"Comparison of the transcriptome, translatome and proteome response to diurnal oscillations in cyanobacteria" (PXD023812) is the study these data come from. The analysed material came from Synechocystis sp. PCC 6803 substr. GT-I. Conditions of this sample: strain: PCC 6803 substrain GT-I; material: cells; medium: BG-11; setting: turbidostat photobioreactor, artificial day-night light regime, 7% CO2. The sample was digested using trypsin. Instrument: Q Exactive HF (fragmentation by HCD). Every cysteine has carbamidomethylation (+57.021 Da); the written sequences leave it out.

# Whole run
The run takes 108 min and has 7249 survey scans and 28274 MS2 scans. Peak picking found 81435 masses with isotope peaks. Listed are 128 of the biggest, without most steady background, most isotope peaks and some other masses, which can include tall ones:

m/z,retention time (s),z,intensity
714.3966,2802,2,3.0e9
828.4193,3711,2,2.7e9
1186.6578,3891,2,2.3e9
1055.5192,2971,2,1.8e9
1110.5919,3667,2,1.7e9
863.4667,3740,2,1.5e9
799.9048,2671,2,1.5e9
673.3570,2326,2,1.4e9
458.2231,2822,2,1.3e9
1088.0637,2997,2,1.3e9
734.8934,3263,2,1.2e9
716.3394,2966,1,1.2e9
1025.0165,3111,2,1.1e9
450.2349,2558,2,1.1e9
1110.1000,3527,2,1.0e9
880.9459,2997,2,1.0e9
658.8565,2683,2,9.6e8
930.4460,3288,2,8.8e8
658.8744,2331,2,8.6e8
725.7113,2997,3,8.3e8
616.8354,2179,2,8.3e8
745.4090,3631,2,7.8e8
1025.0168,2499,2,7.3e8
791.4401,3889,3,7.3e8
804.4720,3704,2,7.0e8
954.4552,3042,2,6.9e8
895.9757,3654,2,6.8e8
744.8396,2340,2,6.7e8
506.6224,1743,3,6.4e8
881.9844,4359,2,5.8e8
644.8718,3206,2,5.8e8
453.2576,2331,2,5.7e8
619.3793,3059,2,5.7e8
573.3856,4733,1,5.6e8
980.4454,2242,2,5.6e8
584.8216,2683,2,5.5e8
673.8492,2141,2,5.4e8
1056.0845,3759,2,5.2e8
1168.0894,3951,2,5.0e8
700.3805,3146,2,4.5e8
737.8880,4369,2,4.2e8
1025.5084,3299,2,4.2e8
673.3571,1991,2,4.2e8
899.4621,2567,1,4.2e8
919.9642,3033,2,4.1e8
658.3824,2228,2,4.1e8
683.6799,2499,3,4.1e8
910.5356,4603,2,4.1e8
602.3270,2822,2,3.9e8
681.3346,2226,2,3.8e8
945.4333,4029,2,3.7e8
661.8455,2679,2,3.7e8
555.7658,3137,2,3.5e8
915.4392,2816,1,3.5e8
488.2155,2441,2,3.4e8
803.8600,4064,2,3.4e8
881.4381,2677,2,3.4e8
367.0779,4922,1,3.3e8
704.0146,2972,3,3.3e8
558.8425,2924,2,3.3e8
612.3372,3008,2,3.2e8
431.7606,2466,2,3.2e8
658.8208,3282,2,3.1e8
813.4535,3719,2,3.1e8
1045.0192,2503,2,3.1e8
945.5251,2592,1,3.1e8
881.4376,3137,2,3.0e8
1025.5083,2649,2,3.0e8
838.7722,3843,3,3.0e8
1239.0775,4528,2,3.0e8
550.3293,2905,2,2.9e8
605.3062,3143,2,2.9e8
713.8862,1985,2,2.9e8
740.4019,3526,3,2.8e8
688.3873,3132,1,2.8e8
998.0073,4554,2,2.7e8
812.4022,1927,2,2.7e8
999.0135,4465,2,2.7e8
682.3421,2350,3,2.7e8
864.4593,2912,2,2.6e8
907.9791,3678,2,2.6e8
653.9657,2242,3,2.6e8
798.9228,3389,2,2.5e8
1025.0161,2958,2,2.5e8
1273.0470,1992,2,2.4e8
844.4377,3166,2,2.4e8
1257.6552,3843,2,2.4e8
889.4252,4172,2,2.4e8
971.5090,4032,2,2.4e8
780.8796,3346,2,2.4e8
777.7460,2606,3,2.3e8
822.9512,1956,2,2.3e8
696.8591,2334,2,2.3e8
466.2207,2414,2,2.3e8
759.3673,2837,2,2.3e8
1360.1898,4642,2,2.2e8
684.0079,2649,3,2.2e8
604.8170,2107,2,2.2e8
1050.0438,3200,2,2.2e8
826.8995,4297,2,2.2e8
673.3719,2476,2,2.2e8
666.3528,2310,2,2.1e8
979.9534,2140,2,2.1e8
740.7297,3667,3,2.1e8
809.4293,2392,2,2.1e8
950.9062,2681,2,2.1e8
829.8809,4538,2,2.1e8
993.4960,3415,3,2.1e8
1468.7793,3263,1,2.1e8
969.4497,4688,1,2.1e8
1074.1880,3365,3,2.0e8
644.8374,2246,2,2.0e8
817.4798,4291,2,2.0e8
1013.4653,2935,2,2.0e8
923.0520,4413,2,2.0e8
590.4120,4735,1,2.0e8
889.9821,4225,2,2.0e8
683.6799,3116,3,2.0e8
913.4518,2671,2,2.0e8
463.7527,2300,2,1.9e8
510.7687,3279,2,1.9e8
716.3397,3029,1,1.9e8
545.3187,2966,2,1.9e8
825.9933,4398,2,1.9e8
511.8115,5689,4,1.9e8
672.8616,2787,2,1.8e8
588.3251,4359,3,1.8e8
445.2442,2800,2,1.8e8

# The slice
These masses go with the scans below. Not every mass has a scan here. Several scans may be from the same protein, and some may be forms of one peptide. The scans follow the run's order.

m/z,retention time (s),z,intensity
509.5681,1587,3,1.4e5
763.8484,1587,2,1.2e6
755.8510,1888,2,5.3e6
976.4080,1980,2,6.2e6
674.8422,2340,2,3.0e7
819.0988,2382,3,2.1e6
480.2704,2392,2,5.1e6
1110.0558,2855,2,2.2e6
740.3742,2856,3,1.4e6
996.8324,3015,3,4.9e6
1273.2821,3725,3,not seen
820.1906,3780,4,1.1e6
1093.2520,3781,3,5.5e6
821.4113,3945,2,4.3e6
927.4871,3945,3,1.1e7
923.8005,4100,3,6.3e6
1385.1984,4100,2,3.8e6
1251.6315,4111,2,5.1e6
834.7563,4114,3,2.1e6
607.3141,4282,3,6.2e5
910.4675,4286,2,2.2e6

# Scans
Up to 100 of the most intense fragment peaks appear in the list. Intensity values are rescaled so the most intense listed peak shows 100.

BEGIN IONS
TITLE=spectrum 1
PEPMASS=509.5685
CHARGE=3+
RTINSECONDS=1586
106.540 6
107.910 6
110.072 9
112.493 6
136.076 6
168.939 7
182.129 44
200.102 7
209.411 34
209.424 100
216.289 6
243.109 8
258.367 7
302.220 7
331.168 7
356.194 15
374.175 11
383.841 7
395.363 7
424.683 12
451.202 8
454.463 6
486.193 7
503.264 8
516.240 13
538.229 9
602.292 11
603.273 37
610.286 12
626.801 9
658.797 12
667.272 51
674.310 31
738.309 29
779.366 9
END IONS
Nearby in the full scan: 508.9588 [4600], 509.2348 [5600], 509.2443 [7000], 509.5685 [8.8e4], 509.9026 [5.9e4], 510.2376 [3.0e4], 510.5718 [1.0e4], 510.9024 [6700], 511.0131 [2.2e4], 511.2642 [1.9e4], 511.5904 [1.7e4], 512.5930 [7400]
What each peak is: y3 +EM(ox)R = 451.202, y5 +SE = 667.272, y6 +A = 738.309, b3 +LNQ = 356.194, b4 +F = 503.264, y4-64 = 516.240, y5-64 = 603.273, y6-64 = 674.310, y7-18^2 = 424.683
Proposed peptides:
- LNQFSAQASEEM(ox)R, very likely, 90%
From: Carboxyl-terminal-processing protease (prc, P73458)

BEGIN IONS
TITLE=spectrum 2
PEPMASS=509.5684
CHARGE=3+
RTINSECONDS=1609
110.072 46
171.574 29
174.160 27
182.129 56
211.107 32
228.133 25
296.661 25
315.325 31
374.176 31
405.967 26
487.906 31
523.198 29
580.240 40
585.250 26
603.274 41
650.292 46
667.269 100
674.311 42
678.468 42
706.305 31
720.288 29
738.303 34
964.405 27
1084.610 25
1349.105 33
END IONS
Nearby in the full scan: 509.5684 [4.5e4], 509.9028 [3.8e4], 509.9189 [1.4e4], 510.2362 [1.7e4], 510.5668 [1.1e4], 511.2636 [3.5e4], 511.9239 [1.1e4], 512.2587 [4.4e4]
What each peak is: y4 = 580.240, y5 +S = 667.269, y6 +A = 738.303, y11^2 = 650.292, b2 +LN = 228.133, y5-64 = 603.274, y6-64 = 674.311, y6-18 = 720.288, b2-17 = 211.107
Proposed peptides:
- LNQFSAQASEEM(ox)R, very likely, 90%
From: Carboxyl-terminal-processing protease (prc, P73458)

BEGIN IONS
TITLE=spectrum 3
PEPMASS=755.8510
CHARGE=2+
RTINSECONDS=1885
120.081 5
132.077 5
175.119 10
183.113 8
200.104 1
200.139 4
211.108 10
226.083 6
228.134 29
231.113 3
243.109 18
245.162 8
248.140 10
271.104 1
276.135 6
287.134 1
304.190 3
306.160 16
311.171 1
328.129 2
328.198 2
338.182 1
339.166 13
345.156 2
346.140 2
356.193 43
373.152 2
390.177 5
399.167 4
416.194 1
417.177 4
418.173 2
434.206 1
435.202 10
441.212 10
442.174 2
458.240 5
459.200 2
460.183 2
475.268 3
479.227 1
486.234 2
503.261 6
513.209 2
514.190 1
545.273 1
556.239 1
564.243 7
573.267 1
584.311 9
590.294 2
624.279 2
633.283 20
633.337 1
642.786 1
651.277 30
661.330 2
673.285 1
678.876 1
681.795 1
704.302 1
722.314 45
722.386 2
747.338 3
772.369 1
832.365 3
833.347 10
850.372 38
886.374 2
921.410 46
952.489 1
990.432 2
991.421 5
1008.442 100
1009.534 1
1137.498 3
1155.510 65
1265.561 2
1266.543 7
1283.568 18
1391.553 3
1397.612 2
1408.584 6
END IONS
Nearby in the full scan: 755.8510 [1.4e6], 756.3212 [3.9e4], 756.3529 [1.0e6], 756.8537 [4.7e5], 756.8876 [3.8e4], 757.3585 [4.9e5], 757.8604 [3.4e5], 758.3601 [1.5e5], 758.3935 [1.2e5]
Compared with scan 2, this peptide measures about 16.00 Da lighter. The peaks in common include that scan's b2. Shifted by that mass: scan 2's y4 to 564.243, y5 to 651.277, y6 to 722.314.
What each peak is: y1 +R = 175.119, y2 +M = 306.160, y3 +E = 435.202, y4 +E = 564.243, y5 +S = 651.277, y6 +A = 722.314, y7 +Q = 850.372, y8 +A = 921.410, y9 +S = 1008.442, y10 +F = 1155.510, y11 +Q = 1283.568, y12 +N = 1397.612, b2 +LN = 228.134, b3 +Q = 356.193, b4 +F = 503.261, b5 +S = 590.294, b6 +A = 661.330, y3-17 = 418.173, y6-18 = 704.302, y7-18 = 832.365, y7-17 = 833.347, y7-17^2 = 417.177, y9-18 = 990.432, y9-17 = 991.421, y10-18 = 1137.498, y11-18 = 1265.561, y11-17 = 1266.543, y11-18^2 = 633.283, b2-17 = 211.108, b3-18 = 338.182, b3-17 = 339.166, b4-17 = 486.234, b5-17 = 573.267, b7-17 = 772.369, a2 = 200.139, a3 = 328.198, a4 = 475.268, a6 = 633.337, precursor-17^2 = 747.338, int. AQ = 200.104, int. NQ = 243.109, int. QF-28 = 248.140, int. QF = 276.135, int. SAQ = 287.134, int. NQF = 390.177, int. QFSA = 434.206, imm. F = 120.081
Proposed peptides:
- LNQFSAQASEEMR, near certain, 99%
From: Carboxyl-terminal-processing protease (prc, P73458)

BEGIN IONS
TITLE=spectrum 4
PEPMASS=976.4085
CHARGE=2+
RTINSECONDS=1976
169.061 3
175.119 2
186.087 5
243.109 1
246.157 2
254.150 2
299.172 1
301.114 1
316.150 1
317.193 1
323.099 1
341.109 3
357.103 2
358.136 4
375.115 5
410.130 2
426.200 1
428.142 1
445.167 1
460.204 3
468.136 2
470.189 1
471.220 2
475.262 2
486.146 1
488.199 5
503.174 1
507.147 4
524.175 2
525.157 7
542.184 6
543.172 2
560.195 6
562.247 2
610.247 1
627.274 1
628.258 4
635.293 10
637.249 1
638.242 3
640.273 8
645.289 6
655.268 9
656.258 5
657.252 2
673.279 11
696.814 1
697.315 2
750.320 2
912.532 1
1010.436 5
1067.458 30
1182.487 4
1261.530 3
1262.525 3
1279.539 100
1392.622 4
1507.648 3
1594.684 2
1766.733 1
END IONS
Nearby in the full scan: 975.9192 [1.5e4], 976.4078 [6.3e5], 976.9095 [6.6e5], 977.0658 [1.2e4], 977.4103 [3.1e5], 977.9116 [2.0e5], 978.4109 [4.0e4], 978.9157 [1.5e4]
What each peak is: y1 +R = 175.119, y2 +A = 246.157, y3 +A = 317.193, y5 +GT = 475.262, y6 +C = 635.293, y7 +D = 750.320, y9 +PY = 1010.436, y10 +G = 1067.458, y11 +D = 1182.487, y12 +P = 1279.539, y12^2 = 640.273, y13 +I = 1392.622, y13^2 = 696.814, y14 +D = 1507.648, y15 +S = 1594.684, y17 +GD = 1766.733, b2 +GQ = 186.087, b3 +G = 243.109, b4 +D = 358.136, b5 +S = 445.167, b6 +D = 560.195, b7 +I = 673.279, y12-18 = 1261.530, b2-17 = 169.061, b4-17 = 341.109, b5-17 = 428.142, b6-18 = 542.184, b6-17 = 543.172, b7-18 = 655.268, b7-17 = 656.258, int. QGD = 301.114, int. SDI = 316.150, int. GDSD = 375.115, y13^2 isotope = 697.315, y12-18 isotope = 1262.525
Proposed peptides:
- GQGDSDIPDGPYDCGTAAR, near certain, 99%
From: Sll1305 protein (sll1305, P73598)

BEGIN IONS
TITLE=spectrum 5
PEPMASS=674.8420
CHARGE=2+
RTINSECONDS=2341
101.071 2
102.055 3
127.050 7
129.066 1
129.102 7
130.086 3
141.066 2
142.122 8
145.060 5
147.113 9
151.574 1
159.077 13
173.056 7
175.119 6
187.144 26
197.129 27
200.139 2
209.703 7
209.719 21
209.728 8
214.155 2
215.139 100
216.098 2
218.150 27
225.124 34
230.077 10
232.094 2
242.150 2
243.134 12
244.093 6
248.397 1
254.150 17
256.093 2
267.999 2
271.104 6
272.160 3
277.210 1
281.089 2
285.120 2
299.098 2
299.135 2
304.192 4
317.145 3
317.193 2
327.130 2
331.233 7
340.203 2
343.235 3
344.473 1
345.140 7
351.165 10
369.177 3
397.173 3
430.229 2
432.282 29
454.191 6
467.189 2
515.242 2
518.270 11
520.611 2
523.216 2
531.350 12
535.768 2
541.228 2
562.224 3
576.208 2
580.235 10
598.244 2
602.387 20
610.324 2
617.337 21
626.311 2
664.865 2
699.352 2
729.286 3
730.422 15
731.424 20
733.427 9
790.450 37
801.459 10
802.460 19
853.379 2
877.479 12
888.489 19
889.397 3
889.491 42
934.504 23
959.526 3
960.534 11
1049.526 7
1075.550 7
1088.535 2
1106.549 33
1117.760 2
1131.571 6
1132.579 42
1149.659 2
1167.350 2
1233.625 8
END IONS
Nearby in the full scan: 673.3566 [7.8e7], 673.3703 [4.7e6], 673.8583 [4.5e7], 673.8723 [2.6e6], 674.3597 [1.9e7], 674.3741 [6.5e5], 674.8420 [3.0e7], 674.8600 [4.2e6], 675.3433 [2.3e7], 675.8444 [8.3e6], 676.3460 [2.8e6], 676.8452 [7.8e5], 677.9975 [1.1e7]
What each peak is: y1 +K = 147.113, y2 +A = 218.150, y3 +I = 331.233, y4 +T = 432.282, y5 +V = 531.350, y6 +A = 602.387, y7 +M = 733.427, y8 +G = 790.450, y9 +S = 877.479, y10 +G = 934.504, y11 +D = 1049.526, y12 +G = 1106.549, y13^2 +L = 610.324, b2 +EL = 243.134, y1-18 = 129.102, y1-17 = 130.086, y2-18 = 200.139, y12-18 = 1088.535, b2-18 = 225.124, b4-18 = 397.173, b5-18 = 454.191, b6-18 = 541.228, b7-18 = 598.244, b8-18 = 729.286, a1 = 102.055, a2 = 215.139, a3 = 272.160, int. GS-18 = 127.050, int. GS = 145.060, int. GD = 173.056, int. GDG = 230.077
Proposed peptides:
- ELGDGSGMAVTIAK, near certain, 99%
From: Carboxyl-terminal-processing protease (prc, P73458)

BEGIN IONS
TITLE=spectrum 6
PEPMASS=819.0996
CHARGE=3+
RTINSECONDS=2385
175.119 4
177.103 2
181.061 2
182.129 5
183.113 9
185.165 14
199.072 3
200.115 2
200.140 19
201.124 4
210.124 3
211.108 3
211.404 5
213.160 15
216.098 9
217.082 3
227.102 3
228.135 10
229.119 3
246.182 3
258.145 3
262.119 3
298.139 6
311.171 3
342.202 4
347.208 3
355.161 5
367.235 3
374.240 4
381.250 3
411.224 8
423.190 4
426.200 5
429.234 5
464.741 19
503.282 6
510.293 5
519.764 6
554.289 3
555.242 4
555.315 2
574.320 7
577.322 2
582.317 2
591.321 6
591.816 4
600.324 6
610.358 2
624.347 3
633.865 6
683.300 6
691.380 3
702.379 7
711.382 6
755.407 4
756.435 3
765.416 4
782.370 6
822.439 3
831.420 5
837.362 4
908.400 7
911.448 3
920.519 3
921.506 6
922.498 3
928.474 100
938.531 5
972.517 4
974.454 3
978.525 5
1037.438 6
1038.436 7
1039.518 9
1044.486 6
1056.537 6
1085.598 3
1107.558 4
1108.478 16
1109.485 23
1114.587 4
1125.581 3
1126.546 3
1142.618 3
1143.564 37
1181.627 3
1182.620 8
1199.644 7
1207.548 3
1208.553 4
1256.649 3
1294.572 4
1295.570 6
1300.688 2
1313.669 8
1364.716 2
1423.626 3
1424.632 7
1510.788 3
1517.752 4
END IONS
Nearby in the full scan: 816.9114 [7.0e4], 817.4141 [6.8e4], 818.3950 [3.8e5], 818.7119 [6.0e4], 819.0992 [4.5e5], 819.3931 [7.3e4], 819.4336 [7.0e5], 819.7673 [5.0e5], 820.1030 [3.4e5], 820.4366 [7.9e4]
What each peak is: y2 +VK = 246.182, y3 +Q = 374.240, y4 +E = 503.282, y5 +A = 574.320, y6 +Q = 702.379, y7 +E = 831.420, y8 +P = 928.474, y8^2 = 464.741, y9 +Q = 1056.537, y10 +S = 1143.564, y11 +I = 1256.649, y12 +G = 1313.669, y14 +GF = 1517.752, y21^2 = 1114.587, b2 +QV = 228.135, b9 = 938.531, b11 +GF = 1142.618, b12 +G = 1199.644, b12^2 = 600.324, y8-17 = 911.448, y9-18^2 = 519.764, y10-17 = 1126.546, b2-18 = 210.124, b2-17 = 211.108, b3-18 = 311.171, b4-18 = 426.200, b5-18 = 554.289, b7-17 = 765.416, b8-17 = 822.439, b9-18 = 920.519, b9-17 = 921.506, b10-17 = 978.525, b12-18 = 1181.627, b12-17 = 1182.620, b12-18^2 = 591.321, b12-17^2 = 591.816, b14-18^2 = 691.380, b15-17 = 1510.788, b15-18^2 = 755.407, a2 = 200.140, int. VT-18 = 183.113, int. TD-18 = 199.072, int. VT = 201.124, int. SQ = 216.098, int. TD = 217.082, int. PE = 227.102, int. GIS = 258.145, int. GFG = 262.119, int. QPE = 355.161, int. PIGV = 367.235, int. PEQAE = 555.242, int. PEQAEQ = 683.300
Proposed peptides:
- QVTDKPIGVGFGISQPEQAEQVK, near certain, 99%
From: Tryptophan synthase alpha chain (trpA, P77960)

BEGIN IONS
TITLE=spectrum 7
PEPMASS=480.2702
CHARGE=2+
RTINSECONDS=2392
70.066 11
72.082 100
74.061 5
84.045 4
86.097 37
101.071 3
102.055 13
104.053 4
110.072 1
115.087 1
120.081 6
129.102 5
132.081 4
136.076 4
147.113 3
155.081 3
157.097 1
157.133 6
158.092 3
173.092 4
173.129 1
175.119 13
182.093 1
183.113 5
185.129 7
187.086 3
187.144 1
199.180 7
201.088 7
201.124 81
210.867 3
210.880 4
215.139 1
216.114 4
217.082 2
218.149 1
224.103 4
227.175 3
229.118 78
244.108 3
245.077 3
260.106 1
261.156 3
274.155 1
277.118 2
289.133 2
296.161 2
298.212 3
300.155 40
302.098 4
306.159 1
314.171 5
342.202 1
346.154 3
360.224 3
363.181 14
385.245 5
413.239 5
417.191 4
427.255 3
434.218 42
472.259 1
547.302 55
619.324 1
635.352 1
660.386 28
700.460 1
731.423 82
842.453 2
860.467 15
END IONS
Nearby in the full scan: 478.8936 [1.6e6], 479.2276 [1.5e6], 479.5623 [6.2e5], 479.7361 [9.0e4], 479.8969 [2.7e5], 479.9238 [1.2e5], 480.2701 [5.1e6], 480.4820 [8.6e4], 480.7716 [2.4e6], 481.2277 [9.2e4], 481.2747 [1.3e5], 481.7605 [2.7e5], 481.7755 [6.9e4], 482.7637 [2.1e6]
What each peak is: y1 +R = 175.119, y2 +M = 306.159, y3 +G = 363.181, y4 +A = 434.218, y5 +L = 547.302, y5^2 = 274.155, y6 +L = 660.386, y7 +A = 731.423, y8 +E = 860.467, b2 +VE = 229.118, b3 +A = 300.155, b4 +L = 413.239, y1-17 = 158.092, y2-17 = 289.133, y3-17 = 346.154, y4-17 = 417.191, y8-18 = 842.453, a2 = 201.124, a4 = 385.245, int. AL-28 = 157.133, int. EA-28 = 173.092, int. AL = 185.129, int. LL-28 = 199.180, int. EA = 201.088, int. LL = 227.175, int. AGM = 260.106, int. EAL-18 = 296.161, int. ALL = 298.212, int. EAL = 314.171, int. EALL = 427.255, imm. V = 72.082, imm. E-18 = 84.045, imm. L/I = 86.097, imm. E = 102.055, imm. M = 104.053
Proposed peptides:
- VEALLAGMR, near certain, 99%
From: Tryptophan synthase alpha chain (trpA, P77960)

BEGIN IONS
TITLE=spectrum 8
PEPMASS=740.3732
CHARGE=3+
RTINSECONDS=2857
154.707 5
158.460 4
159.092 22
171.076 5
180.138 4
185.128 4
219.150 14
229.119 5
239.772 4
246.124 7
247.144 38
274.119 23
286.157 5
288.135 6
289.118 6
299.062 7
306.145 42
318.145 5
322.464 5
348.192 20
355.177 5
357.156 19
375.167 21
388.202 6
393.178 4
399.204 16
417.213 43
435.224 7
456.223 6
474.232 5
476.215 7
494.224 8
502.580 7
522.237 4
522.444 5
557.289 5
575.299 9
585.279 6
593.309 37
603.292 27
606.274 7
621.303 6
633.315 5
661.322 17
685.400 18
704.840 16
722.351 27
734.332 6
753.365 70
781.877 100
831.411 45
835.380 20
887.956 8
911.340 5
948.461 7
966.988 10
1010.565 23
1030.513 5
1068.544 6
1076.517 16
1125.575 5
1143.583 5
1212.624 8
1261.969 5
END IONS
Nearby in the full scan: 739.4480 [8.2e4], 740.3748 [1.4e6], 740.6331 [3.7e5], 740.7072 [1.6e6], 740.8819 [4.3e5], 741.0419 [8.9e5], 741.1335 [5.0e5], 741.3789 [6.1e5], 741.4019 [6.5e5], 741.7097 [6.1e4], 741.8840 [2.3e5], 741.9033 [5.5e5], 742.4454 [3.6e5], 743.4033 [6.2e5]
What each peak is: y4^2 = 246.124, y5 +D = 606.274, y6 +Q = 734.332, y7 +T = 835.380, y8 +I = 948.461, y9 +Q = 1076.517, b2 +ID = 229.119, b11 = 1030.513, b12 +I = 1143.583, b12-18 = 1125.575
Proposed peptides:
- IDTSGELTGVGIQITQDQDTK, very likely, 90%
From: Carboxyl-terminal-processing protease (prc, P73458)

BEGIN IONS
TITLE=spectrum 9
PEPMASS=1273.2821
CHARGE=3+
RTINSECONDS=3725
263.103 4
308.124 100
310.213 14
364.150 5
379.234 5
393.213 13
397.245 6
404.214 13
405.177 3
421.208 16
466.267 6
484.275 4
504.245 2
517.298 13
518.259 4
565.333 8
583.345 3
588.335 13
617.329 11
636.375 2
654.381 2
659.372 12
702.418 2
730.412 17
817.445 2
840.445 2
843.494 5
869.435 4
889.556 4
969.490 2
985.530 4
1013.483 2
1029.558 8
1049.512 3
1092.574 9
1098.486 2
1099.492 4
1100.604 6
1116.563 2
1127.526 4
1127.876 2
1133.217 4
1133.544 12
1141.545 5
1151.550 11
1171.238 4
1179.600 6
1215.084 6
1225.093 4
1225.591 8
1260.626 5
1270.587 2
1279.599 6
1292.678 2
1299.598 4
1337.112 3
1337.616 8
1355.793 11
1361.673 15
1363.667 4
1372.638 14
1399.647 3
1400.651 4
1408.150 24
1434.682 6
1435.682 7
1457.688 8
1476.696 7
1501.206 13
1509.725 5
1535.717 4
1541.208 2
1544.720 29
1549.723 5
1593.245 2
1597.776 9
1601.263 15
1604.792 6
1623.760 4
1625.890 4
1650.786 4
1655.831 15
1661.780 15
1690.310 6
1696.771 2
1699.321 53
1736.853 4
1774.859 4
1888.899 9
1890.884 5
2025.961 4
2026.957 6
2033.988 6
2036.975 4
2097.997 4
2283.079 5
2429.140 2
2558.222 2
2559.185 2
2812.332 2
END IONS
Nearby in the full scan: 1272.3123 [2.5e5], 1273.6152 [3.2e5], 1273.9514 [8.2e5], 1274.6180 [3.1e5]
What each peak is: y4 = 404.214, y5 +L = 517.298, y6 +A = 588.335, y7 +A = 659.372, y9 +LA = 843.494, y11 +GE = 1029.558, y12 +A = 1100.604, y14 +TC = 1361.673, y15 +D = 1476.696, y17 +NA = 1661.780, y18 +I = 1774.859, y19 +N = 1888.899, y20 +H = 2025.961, y20^2 = 1013.483, y23^2 +GQA = 1141.545, y24 +F = 2429.140, y24^2 = 1215.084, y26^2 +DE = 1337.112, y27^2 +A = 1372.638, y28^2 +A = 1408.150, y29^2 +V = 1457.688, y30^2 +S = 1501.206, y32^2 +IS = 1601.263, y33^2 +V = 1650.786, y34^2 +P = 1699.321, b3 +SGY = 308.124, b4 +I = 421.208, b5 +P = 518.259, b6 +V = 617.329, b7 +I = 730.412, b8 +S = 817.445, b25 = 2558.222, b25^2 = 1279.599, b30^2 = 1544.720, y28-17^2 = 1399.647, y34-18^2 = 1690.310, b10-18 = 985.530, b20-17 = 2026.957, b30-18^2 = 1535.717, a4 = 393.213, a7 = 702.418, int. IPV = 310.213, int. PVIS = 397.245, int. PVISS = 484.275, int. PVISSV = 583.345, y26^2 isotope = 1337.616
Proposed peptides:
- SGYIPVISSVAADEFGQAHNINADTCAGELAAALGAEK, near certain, 99%
From: Acetylglutamate kinase (argB, P73326)

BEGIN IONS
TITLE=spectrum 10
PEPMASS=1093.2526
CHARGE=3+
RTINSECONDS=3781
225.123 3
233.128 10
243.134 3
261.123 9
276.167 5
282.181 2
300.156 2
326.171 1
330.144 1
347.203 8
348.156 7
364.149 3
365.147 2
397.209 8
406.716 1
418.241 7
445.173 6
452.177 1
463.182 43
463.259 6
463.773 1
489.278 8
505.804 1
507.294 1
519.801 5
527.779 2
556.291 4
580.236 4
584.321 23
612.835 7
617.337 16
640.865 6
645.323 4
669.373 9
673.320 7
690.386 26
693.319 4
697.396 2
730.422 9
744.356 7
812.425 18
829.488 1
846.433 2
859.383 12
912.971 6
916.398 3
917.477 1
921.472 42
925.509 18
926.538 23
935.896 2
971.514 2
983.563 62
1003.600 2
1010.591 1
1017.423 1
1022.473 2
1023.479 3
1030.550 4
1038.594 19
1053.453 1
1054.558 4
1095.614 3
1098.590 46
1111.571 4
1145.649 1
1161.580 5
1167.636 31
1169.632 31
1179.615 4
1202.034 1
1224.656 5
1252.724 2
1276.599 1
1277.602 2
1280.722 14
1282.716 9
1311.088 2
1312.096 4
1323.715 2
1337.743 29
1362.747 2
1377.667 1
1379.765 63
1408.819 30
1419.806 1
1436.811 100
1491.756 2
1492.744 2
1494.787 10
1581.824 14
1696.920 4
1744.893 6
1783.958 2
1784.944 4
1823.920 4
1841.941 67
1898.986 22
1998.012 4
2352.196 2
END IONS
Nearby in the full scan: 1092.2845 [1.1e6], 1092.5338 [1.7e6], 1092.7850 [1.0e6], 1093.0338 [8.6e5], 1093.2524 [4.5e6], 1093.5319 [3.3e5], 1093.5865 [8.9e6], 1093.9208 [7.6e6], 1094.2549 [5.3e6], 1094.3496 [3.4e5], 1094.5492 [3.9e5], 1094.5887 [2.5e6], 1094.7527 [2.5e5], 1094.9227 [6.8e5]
What each peak is: y2 +TR = 276.167, y3 +A = 347.203, y4 +A = 418.241, y5 +A = 489.278, y6 +Q = 617.337, y7 +I = 730.422, y8 +V = 829.488, y9 +P = 926.538, y9^2 = 463.773, y10 +G = 983.563, y11 +D = 1098.590, y12 +A = 1169.632, y13 +L = 1282.716, y14 +P = 1379.765, y14^2 = 690.386, y15 +D = 1494.787, y16 +S = 1581.824, y17 +Y = 1744.893, y18 +P = 1841.941, y18^2 = 921.472, y20 +GV = 1998.012, b7 = 697.396, b8 +D = 812.425, b8^2 = 406.716, b9 +L = 925.509, b9^2 = 463.259, b10 +I = 1038.594, b10^2 = 519.801, b11 +E = 1167.636, b11^2 = 584.321, b12 +L = 1280.722, b12^2 = 640.865, b13 +G = 1337.743, b13^2 = 669.373, b14 +V = 1436.811, b16 +PY = 1696.920, b17 +S = 1783.958, b18 +D = 1898.986, b23 = 2352.196, y14-17 = 1362.747, y18-18 = 1823.920, y22-18^2 = 1111.571, y24-18^2 = 1224.656, a12 = 1252.724, a14 = 1408.819, int. IE-18 = 225.123, int. PY-28 = 233.128, int. IE = 243.134, int. PY = 261.123, int. PLA = 282.181, int. ADL = 300.156, int. DPL = 326.171, int. PYS-18 = 330.144, int. PYS = 348.156, int. DPLA = 397.209, int. PYSD = 463.182, int. PYSDPL = 673.320
Proposed peptides:
- ILDRAGADLIELGVPYSDPLADGPVIQAAATR, near certain, 99%
From: Tryptophan synthase alpha chain (trpA, P77960)

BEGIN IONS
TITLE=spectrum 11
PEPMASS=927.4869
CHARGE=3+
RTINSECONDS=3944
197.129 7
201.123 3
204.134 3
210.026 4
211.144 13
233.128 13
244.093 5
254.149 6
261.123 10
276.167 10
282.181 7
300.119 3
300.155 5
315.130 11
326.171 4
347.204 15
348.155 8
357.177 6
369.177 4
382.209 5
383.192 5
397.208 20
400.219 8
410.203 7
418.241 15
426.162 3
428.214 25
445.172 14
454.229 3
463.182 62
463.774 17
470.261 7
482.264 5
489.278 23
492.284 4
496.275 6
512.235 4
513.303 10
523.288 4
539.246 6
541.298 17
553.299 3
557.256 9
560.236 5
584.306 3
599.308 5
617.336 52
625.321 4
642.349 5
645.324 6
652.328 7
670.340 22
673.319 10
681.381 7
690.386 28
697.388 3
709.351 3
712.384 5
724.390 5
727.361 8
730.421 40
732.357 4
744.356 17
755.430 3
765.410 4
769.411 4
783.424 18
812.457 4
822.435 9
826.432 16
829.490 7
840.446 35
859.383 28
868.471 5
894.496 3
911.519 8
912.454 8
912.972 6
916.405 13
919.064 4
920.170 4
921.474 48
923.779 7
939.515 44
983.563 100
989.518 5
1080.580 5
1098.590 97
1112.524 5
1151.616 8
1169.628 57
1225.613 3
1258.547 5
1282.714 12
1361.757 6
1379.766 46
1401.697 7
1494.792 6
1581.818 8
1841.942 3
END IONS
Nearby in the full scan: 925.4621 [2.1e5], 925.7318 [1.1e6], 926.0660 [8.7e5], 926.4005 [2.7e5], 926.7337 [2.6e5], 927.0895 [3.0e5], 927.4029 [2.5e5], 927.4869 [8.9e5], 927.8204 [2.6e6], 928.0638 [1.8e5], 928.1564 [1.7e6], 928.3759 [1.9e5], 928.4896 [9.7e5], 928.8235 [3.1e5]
Relative to scan 10, this peptide measures about 497.30 Da lighter. Recurring here: scan 10's y12, y13, y14, y14^2, y15, y16, y18 and y18^2. Shifted by that mass: scan 10's b8 to 315.130 (b4 here), b9 to 428.214 (b5 here), b10 to 541.298 (b6 here), b11 to 670.340 (b7 here), b12 to 783.424 (b8 here).
What each peak is: y2 +TR = 276.167, y3 +A = 347.204, y4 +A = 418.241, y5 +A = 489.278, y6 +Q = 617.336, y7 +I = 730.421, y8 +V = 829.490, y9^2 +P = 463.774, y10 +G = 983.563, y10^2 = 492.284, y11 +D = 1098.590, y12 +A = 1169.628, y13 +L = 1282.714, y14 +P = 1379.766, y14^2 = 690.386, y15 +D = 1494.792, y16 +S = 1581.818, y18 +PY = 1841.942, y18^2 = 921.474, b4 = 315.130, b5 +L = 428.214, b6 +I = 541.298, b7 +E = 670.340, b8 +L = 783.424, b9 +G = 840.446, b10 +V = 939.515, b14 = 1401.697, y8-17 = 812.457, y11-18 = 1080.580, y12-18 = 1151.616, y14-18 = 1361.757, y14-18^2 = 681.381, b5-18 = 410.203, b6-18 = 523.288, b7-18 = 652.328, b8-18 = 765.410, b9-18 = 822.435, a5 = 400.219, a6 = 513.303, a7 = 642.349, a8 = 755.430, a10 = 911.519, int. VP = 197.129, int. PL = 211.144, int. PY-28 = 233.128, int. GAD = 244.093, int. GVP = 254.149, int. PY = 261.123, int. PLA = 282.181, int. SDP = 300.119, int. ADL = 300.155, int. DPL = 326.171, int. PYS = 348.155, int. GADL = 357.177, int. DGPV = 369.177, int. DPLA = 397.208, int. PLADG = 454.229, int. PYSD = 463.182, int. PYSDP = 560.236, int. PYSDPL = 673.319
Proposed peptides:
- AGADLIELGVPYSDPLADGPVIQAAATR, near certain, 99%
From: Tryptophan synthase alpha chain (trpA, P77960)

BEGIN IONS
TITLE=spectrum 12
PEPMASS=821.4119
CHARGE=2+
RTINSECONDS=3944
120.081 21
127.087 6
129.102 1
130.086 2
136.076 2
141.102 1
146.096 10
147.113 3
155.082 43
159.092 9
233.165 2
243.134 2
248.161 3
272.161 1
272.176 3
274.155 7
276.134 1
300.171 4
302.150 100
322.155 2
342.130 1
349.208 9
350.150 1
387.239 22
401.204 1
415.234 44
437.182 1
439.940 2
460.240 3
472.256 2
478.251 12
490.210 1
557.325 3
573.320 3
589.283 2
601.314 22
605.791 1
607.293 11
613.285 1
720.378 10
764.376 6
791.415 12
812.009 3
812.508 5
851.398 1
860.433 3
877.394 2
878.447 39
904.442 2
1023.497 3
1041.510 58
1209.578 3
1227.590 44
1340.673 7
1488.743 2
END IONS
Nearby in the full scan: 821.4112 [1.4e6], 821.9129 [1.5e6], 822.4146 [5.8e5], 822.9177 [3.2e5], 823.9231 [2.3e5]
What each peak is: y1 +K = 147.113, y2 +T = 248.161, y3 +T = 349.208, y4 +E = 478.251, y5 +E = 607.293, y6 +L = 720.378, y7 +A = 791.415, y8 +S = 878.447, y9 +Y = 1041.510, y10 +W = 1227.590, y11 +L = 1340.673, b2 +(+26)-AG = 155.082, b3 +F = 302.150, b4 +L = 415.234, b5 +W = 601.314, b6 +Y = 764.376, y1-18 = 129.102, y1-17 = 130.086, y4-18 = 460.240, y5-18 = 589.283, y8-18 = 860.433, y9-18 = 1023.497, y10-18 = 1209.578, y10-17^2 = 605.791, b8-18 = 904.442, a2 = 127.087, a3 = 274.155, a4 = 387.239, a5 = 573.320, int. LE = 243.134, int. SAL = 272.161, int. LW-28 = 272.176, int. LW = 300.171, int. WY-28 = 322.155, int. WY = 350.150, int. SALE = 401.204, int. WYS = 437.182, imm. F = 120.081, imm. Y = 136.076, imm. W = 159.092
Proposed peptides:
- (+26)-AGFLWYSALEETTK, very likely, 90%
From: Sll1305 protein (sll1305, P73598)

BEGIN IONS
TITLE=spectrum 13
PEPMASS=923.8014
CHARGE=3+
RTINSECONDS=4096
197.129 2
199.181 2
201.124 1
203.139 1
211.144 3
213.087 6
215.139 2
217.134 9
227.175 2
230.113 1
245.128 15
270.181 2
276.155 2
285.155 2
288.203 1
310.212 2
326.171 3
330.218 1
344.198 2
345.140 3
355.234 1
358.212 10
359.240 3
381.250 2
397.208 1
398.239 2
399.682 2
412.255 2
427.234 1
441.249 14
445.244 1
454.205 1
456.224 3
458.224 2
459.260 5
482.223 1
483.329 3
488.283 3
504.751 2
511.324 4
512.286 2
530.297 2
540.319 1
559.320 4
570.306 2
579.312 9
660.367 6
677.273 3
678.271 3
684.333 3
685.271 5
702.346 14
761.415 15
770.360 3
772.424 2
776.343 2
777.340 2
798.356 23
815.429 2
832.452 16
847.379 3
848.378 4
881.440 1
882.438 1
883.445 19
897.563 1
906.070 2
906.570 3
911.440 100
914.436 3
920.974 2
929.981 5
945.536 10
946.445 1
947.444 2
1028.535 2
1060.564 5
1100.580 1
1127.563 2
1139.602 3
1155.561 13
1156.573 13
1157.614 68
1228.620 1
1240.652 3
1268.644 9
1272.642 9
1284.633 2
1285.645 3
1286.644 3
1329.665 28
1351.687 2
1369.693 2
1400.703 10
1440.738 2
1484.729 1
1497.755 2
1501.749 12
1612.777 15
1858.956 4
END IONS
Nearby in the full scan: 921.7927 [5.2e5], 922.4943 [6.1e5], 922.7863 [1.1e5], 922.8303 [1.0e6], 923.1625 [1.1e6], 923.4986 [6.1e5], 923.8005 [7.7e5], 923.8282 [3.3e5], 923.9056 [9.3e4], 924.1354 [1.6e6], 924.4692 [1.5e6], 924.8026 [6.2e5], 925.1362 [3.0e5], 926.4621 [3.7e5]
What each peak is: y2 +LR = 288.203, y3 +A = 359.240, y4 +E = 488.283, y5 +A = 559.320, y6 +T = 660.367, y7 +T = 761.415, y8 +A = 832.452, y9 +L = 945.536, y10 +D = 1060.564, y11 +P = 1157.614, y11^2 = 579.312, y12 +D = 1272.642, y13 +G = 1329.665, y14 +A = 1400.703, y15 +T = 1501.749, y18 +PFL = 1858.956, y18^2 = 929.981, b4 = 454.205, b6 +CA = 685.271, b7 +L = 798.356, b7^2 = 399.682, b8 +I = 911.440, b8^2 = 456.224, b9^2 +P = 504.751, b10 +F = 1155.561, b11 +L = 1268.644, b12 +T = 1369.693, b13 +A = 1440.738, b14 +G = 1497.755, b15 +D = 1612.777, y8-17 = 815.429, y11-18 = 1139.602, y11-18^2 = 570.306, y15-17 = 1484.729, y18-18^2 = 920.974, b12-18 = 1351.687, a7 = 770.360, a8 = 883.445, a10 = 1127.563, a11 = 1240.652, int. LT-18 = 197.129, int. LI-28 = 199.181, int. IP = 211.144, int. DP = 213.087, int. LT = 215.139, int. PF-28 = 217.134, int. LI = 227.175, int. TAG = 230.113, int. PF = 245.128, int. PDL = 326.171, int. TAGD = 345.140, int. IPF = 358.212, int. PDLA = 397.208, int. PFLT = 459.260, int. PFLTA = 530.297, b10 isotope = 1156.573
Proposed peptides:
- (pyro)-QRGECALIPFLTAGDPDLATTAEALR, near certain, 99%
From: Tryptophan synthase alpha chain (trpA, P77960)

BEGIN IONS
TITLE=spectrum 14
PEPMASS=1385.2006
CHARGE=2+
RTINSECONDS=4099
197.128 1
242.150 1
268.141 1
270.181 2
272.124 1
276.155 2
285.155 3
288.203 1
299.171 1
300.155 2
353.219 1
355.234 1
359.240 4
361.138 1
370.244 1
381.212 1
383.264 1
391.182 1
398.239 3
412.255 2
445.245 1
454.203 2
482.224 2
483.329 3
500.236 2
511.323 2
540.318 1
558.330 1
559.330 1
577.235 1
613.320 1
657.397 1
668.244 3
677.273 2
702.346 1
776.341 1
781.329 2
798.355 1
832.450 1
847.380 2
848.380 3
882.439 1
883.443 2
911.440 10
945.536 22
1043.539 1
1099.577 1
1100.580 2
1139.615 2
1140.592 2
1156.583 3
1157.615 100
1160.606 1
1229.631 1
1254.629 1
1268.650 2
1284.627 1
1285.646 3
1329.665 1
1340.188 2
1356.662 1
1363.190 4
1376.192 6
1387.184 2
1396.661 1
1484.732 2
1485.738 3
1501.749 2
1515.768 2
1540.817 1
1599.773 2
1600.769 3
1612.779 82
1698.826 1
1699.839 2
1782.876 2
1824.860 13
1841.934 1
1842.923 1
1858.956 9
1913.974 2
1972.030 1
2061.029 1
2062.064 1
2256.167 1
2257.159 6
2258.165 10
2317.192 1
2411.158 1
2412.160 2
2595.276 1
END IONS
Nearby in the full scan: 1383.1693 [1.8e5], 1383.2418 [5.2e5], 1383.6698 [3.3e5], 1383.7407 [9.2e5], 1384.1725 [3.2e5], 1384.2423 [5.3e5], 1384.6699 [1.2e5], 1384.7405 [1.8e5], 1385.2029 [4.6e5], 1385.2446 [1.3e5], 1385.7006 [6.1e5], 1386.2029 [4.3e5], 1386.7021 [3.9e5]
The same neutral mass as scan 13, at another charge and at about the same time. Shared peaks include that scan's y2, y3, y8, y9, y11, y13, y15 and y18.
What each peak is: y2 +LR = 288.203, y3 +A = 359.240, y8 = 832.450, y9 +L = 945.536, y11 +PD = 1157.615, y13 +GD = 1329.665, y15 +TA = 1501.749, y18 +PFL = 1858.956, y19 +I = 1972.030, b2 +(pyro)-QR = 268.141, b4 +GE = 454.203, b7 +CAL = 798.355, b8 +I = 911.440, b11 +PFL = 1268.650, b15 = 1612.779, b17 +PD = 1824.860, b23 = 2411.158, b25 +AL = 2595.276, y10-17 = 1043.539, y11-18 = 1139.615, y11-17 = 1140.592, y12-18 = 1254.629, y15-17 = 1484.732, y18-17 = 1841.934, b6-17 = 668.244, b7-17 = 781.329, a8 = 883.443, precursor-18^2 = 1376.192, int. AEA = 272.124, int. DLA = 300.155, y15-17 isotope = 1485.738, y18-17 isotope = 1842.923, b23 isotope = 2412.160
Proposed peptides:
- (pyro)-QRGECALIPFLTAGDPDLATTAEALR, near certain, 99%
From: Tryptophan synthase alpha chain (trpA, P77960)

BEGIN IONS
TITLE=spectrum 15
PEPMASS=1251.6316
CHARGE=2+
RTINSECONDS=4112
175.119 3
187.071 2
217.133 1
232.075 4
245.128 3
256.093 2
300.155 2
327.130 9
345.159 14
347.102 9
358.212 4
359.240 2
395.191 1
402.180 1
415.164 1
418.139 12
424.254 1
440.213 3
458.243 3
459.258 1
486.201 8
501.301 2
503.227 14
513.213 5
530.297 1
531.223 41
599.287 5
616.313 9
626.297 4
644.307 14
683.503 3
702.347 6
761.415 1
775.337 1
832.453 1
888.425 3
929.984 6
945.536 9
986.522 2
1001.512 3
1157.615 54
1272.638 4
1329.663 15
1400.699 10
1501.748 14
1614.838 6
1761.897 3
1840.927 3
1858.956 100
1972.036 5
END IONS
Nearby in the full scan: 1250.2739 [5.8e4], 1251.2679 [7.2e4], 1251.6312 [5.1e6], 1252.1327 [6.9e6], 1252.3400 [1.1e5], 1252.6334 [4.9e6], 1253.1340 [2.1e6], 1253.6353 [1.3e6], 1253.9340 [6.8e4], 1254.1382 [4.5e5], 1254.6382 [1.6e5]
Compared with scan 13, this peptide measures about 267.13 Da lighter. The peaks in common include that scan's y9, y11, y12, y13, y14, y15, y18 and y18^2. Moved by the same mass: scan 13's b4 to 187.071 (b2 here), b6 to 418.139 (b4 here), b7 to 531.223 (b5 here), b8 to 644.307 (b6 here), b10 to 888.425 (b8 here).
What each peak is: y1 +R = 175.119, y3 +AL = 359.240, y7 = 761.415, y8 +A = 832.453, y9 +L = 945.536, y11 +PD = 1157.615, y12 +D = 1272.638, y13 +G = 1329.663, y14 +A = 1400.699, y15 +T = 1501.748, y16 +L = 1614.838, y17 +F = 1761.897, y18 +P = 1858.956, y18^2 = 929.984, y19 +I = 1972.036, y19^2 = 986.522, b2 +GE = 187.071, b3 +C = 347.102, b4 +A = 418.139, b5 +L = 531.223, b6 +I = 644.307, b8 +PF = 888.425, b9 +L = 1001.512, y18-18 = 1840.927, b5-18 = 513.213, b6-18 = 626.297, a5 = 503.227, a6 = 616.313, int. PF-28 = 217.133, int. CA = 232.075, int. PF = 245.128, int. DLA = 300.155, int. CAL = 345.159, int. IPF = 358.212, int. CALI = 458.243, int. PFLT = 459.258, int. PFLTA = 530.297
Proposed peptides:
- GECALIPFLTAGDPDLATTAEALR, near certain, 99%
From: Tryptophan synthase alpha chain (trpA, P77960)

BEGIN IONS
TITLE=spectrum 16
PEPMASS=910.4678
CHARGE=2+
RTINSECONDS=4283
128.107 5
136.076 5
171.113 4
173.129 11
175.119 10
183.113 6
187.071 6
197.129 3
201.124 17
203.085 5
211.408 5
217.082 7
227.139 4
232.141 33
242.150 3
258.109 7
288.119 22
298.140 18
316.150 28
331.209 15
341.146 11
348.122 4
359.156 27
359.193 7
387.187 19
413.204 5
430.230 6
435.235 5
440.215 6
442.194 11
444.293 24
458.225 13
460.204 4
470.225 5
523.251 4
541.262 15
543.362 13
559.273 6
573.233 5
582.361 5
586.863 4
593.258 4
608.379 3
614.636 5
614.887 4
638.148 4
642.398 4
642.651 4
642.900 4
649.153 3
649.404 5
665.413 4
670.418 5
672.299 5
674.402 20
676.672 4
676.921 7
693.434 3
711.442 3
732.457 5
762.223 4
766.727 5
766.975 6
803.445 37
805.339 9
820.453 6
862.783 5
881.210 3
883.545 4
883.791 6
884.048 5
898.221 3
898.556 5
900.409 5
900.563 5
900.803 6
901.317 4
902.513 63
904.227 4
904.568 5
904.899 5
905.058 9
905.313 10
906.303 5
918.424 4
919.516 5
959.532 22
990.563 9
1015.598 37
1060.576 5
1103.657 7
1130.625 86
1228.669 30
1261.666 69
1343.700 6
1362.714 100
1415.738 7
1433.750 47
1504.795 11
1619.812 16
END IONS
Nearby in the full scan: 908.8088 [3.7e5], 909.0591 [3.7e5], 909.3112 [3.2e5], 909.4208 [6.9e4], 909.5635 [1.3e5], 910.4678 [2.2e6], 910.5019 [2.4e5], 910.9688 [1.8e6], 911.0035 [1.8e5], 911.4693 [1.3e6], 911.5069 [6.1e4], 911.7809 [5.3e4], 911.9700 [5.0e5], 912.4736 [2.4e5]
What each peak is: y1 +R = 175.119, y2 +G = 232.141, y3 +V = 331.209, y4 +L = 444.293, y5 +V = 543.362, y6 +M = 674.402, y7 +E = 803.445, y8 +V = 902.513, y9 +I = 1015.598, y10 +D = 1130.625, y11 +M = 1261.666, y12 +T = 1362.714, y13 +A = 1433.750, y14 +A = 1504.795, y15 +D = 1619.812, b2 +VT = 201.124, b3 +D = 316.150, b4 +A = 387.187, b5 +A = 458.225, b6 +T = 559.273, b8 +MD = 805.339, b9 +I = 918.424, y13-18 = 1415.738, b2-18 = 183.113, b3-18 = 298.140, b5-18 = 440.215, b6-18 = 541.262, b7-18 = 672.299, b9-18 = 900.409, a2 = 173.129, a4 = 359.193, a5 = 430.230, int. DA = 187.071, int. TD = 217.082, int. DAA = 258.109, int. TDA = 288.119, int. TMD = 348.122, int. TDAA = 359.156
Proposed peptides:
- VTDAATMDIVEMVLVGR, near certain, 99%
From: Acetylglutamate kinase (argB, P73326)

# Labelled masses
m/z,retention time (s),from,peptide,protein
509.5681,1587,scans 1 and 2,LNQFSAQASEEM(ox)R,prc
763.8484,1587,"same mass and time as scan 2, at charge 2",LNQFSAQASEEM(ox)R,prc
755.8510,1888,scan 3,LNQFSAQASEEMR,prc
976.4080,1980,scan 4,GQGDSDIPDGPYDCGTAAR,Sll1305 protein (P73598)
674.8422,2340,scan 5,ELGDGSGMAVTIAK,prc
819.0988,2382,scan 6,QVTDKPIGVGFGISQPEQAEQVK,trpA
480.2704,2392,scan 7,VEALLAGMR,trpA
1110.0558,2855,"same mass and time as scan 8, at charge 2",IDTSGELTGVGIQITQDQDTK,prc
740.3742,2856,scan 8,IDTSGELTGVGIQITQDQDTK,prc
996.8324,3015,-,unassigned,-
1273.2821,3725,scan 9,SGYIPVISSVAADEFGQAHNINADTCAGELAAALGAEK,argB
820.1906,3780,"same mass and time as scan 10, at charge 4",ILDRAGADLIELGVPYSDPLADGPVIQAAATR,trpA
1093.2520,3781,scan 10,ILDRAGADLIELGVPYSDPLADGPVIQAAATR,trpA
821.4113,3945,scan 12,(+26)-AGFLWYSALEETTK,Sll1305 protein (P73598)
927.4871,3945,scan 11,AGADLIELGVPYSDPLADGPVIQAAATR,trpA
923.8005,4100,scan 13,(pyro)-QRGECALIPFLTAGDPDLATTAEALR,trpA
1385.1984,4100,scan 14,(pyro)-QRGECALIPFLTAGDPDLATTAEALR,trpA
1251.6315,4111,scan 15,GECALIPFLTAGDPDLATTAEALR,trpA
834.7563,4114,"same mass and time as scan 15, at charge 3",GECALIPFLTAGDPDLATTAEALR,trpA
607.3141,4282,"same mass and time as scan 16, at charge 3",VTDAATMDIVEMVLVGR,argB
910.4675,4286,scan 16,VTDAATMDIVEMVLVGR,argB

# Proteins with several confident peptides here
- Scans 1, 2, 3, 5 and 8: 3 peptides of Carboxyl-terminal-processing protease (prc, P73458). These scans cover residues 112-132, 226-238 and 348-361 of its 423 residues.
- Scans 4 and 12: 2 peptides of Sll1305 protein (sll1305, P73598). These scans cover residues 70-88 and 210-223 of its 295 residues.
- Scans 6, 7, 10, 11, 13, 14 and 15: 6 peptides of Tryptophan synthase alpha chain (trpA, P77960). These scans cover residues 13-70 and 192-223 of its 264 residues.
- Scans 9 and 16: 2 peptides of Acetylglutamate kinase (argB, P73326). These scans cover residues 95-111 and 168-205 of its 297 residues.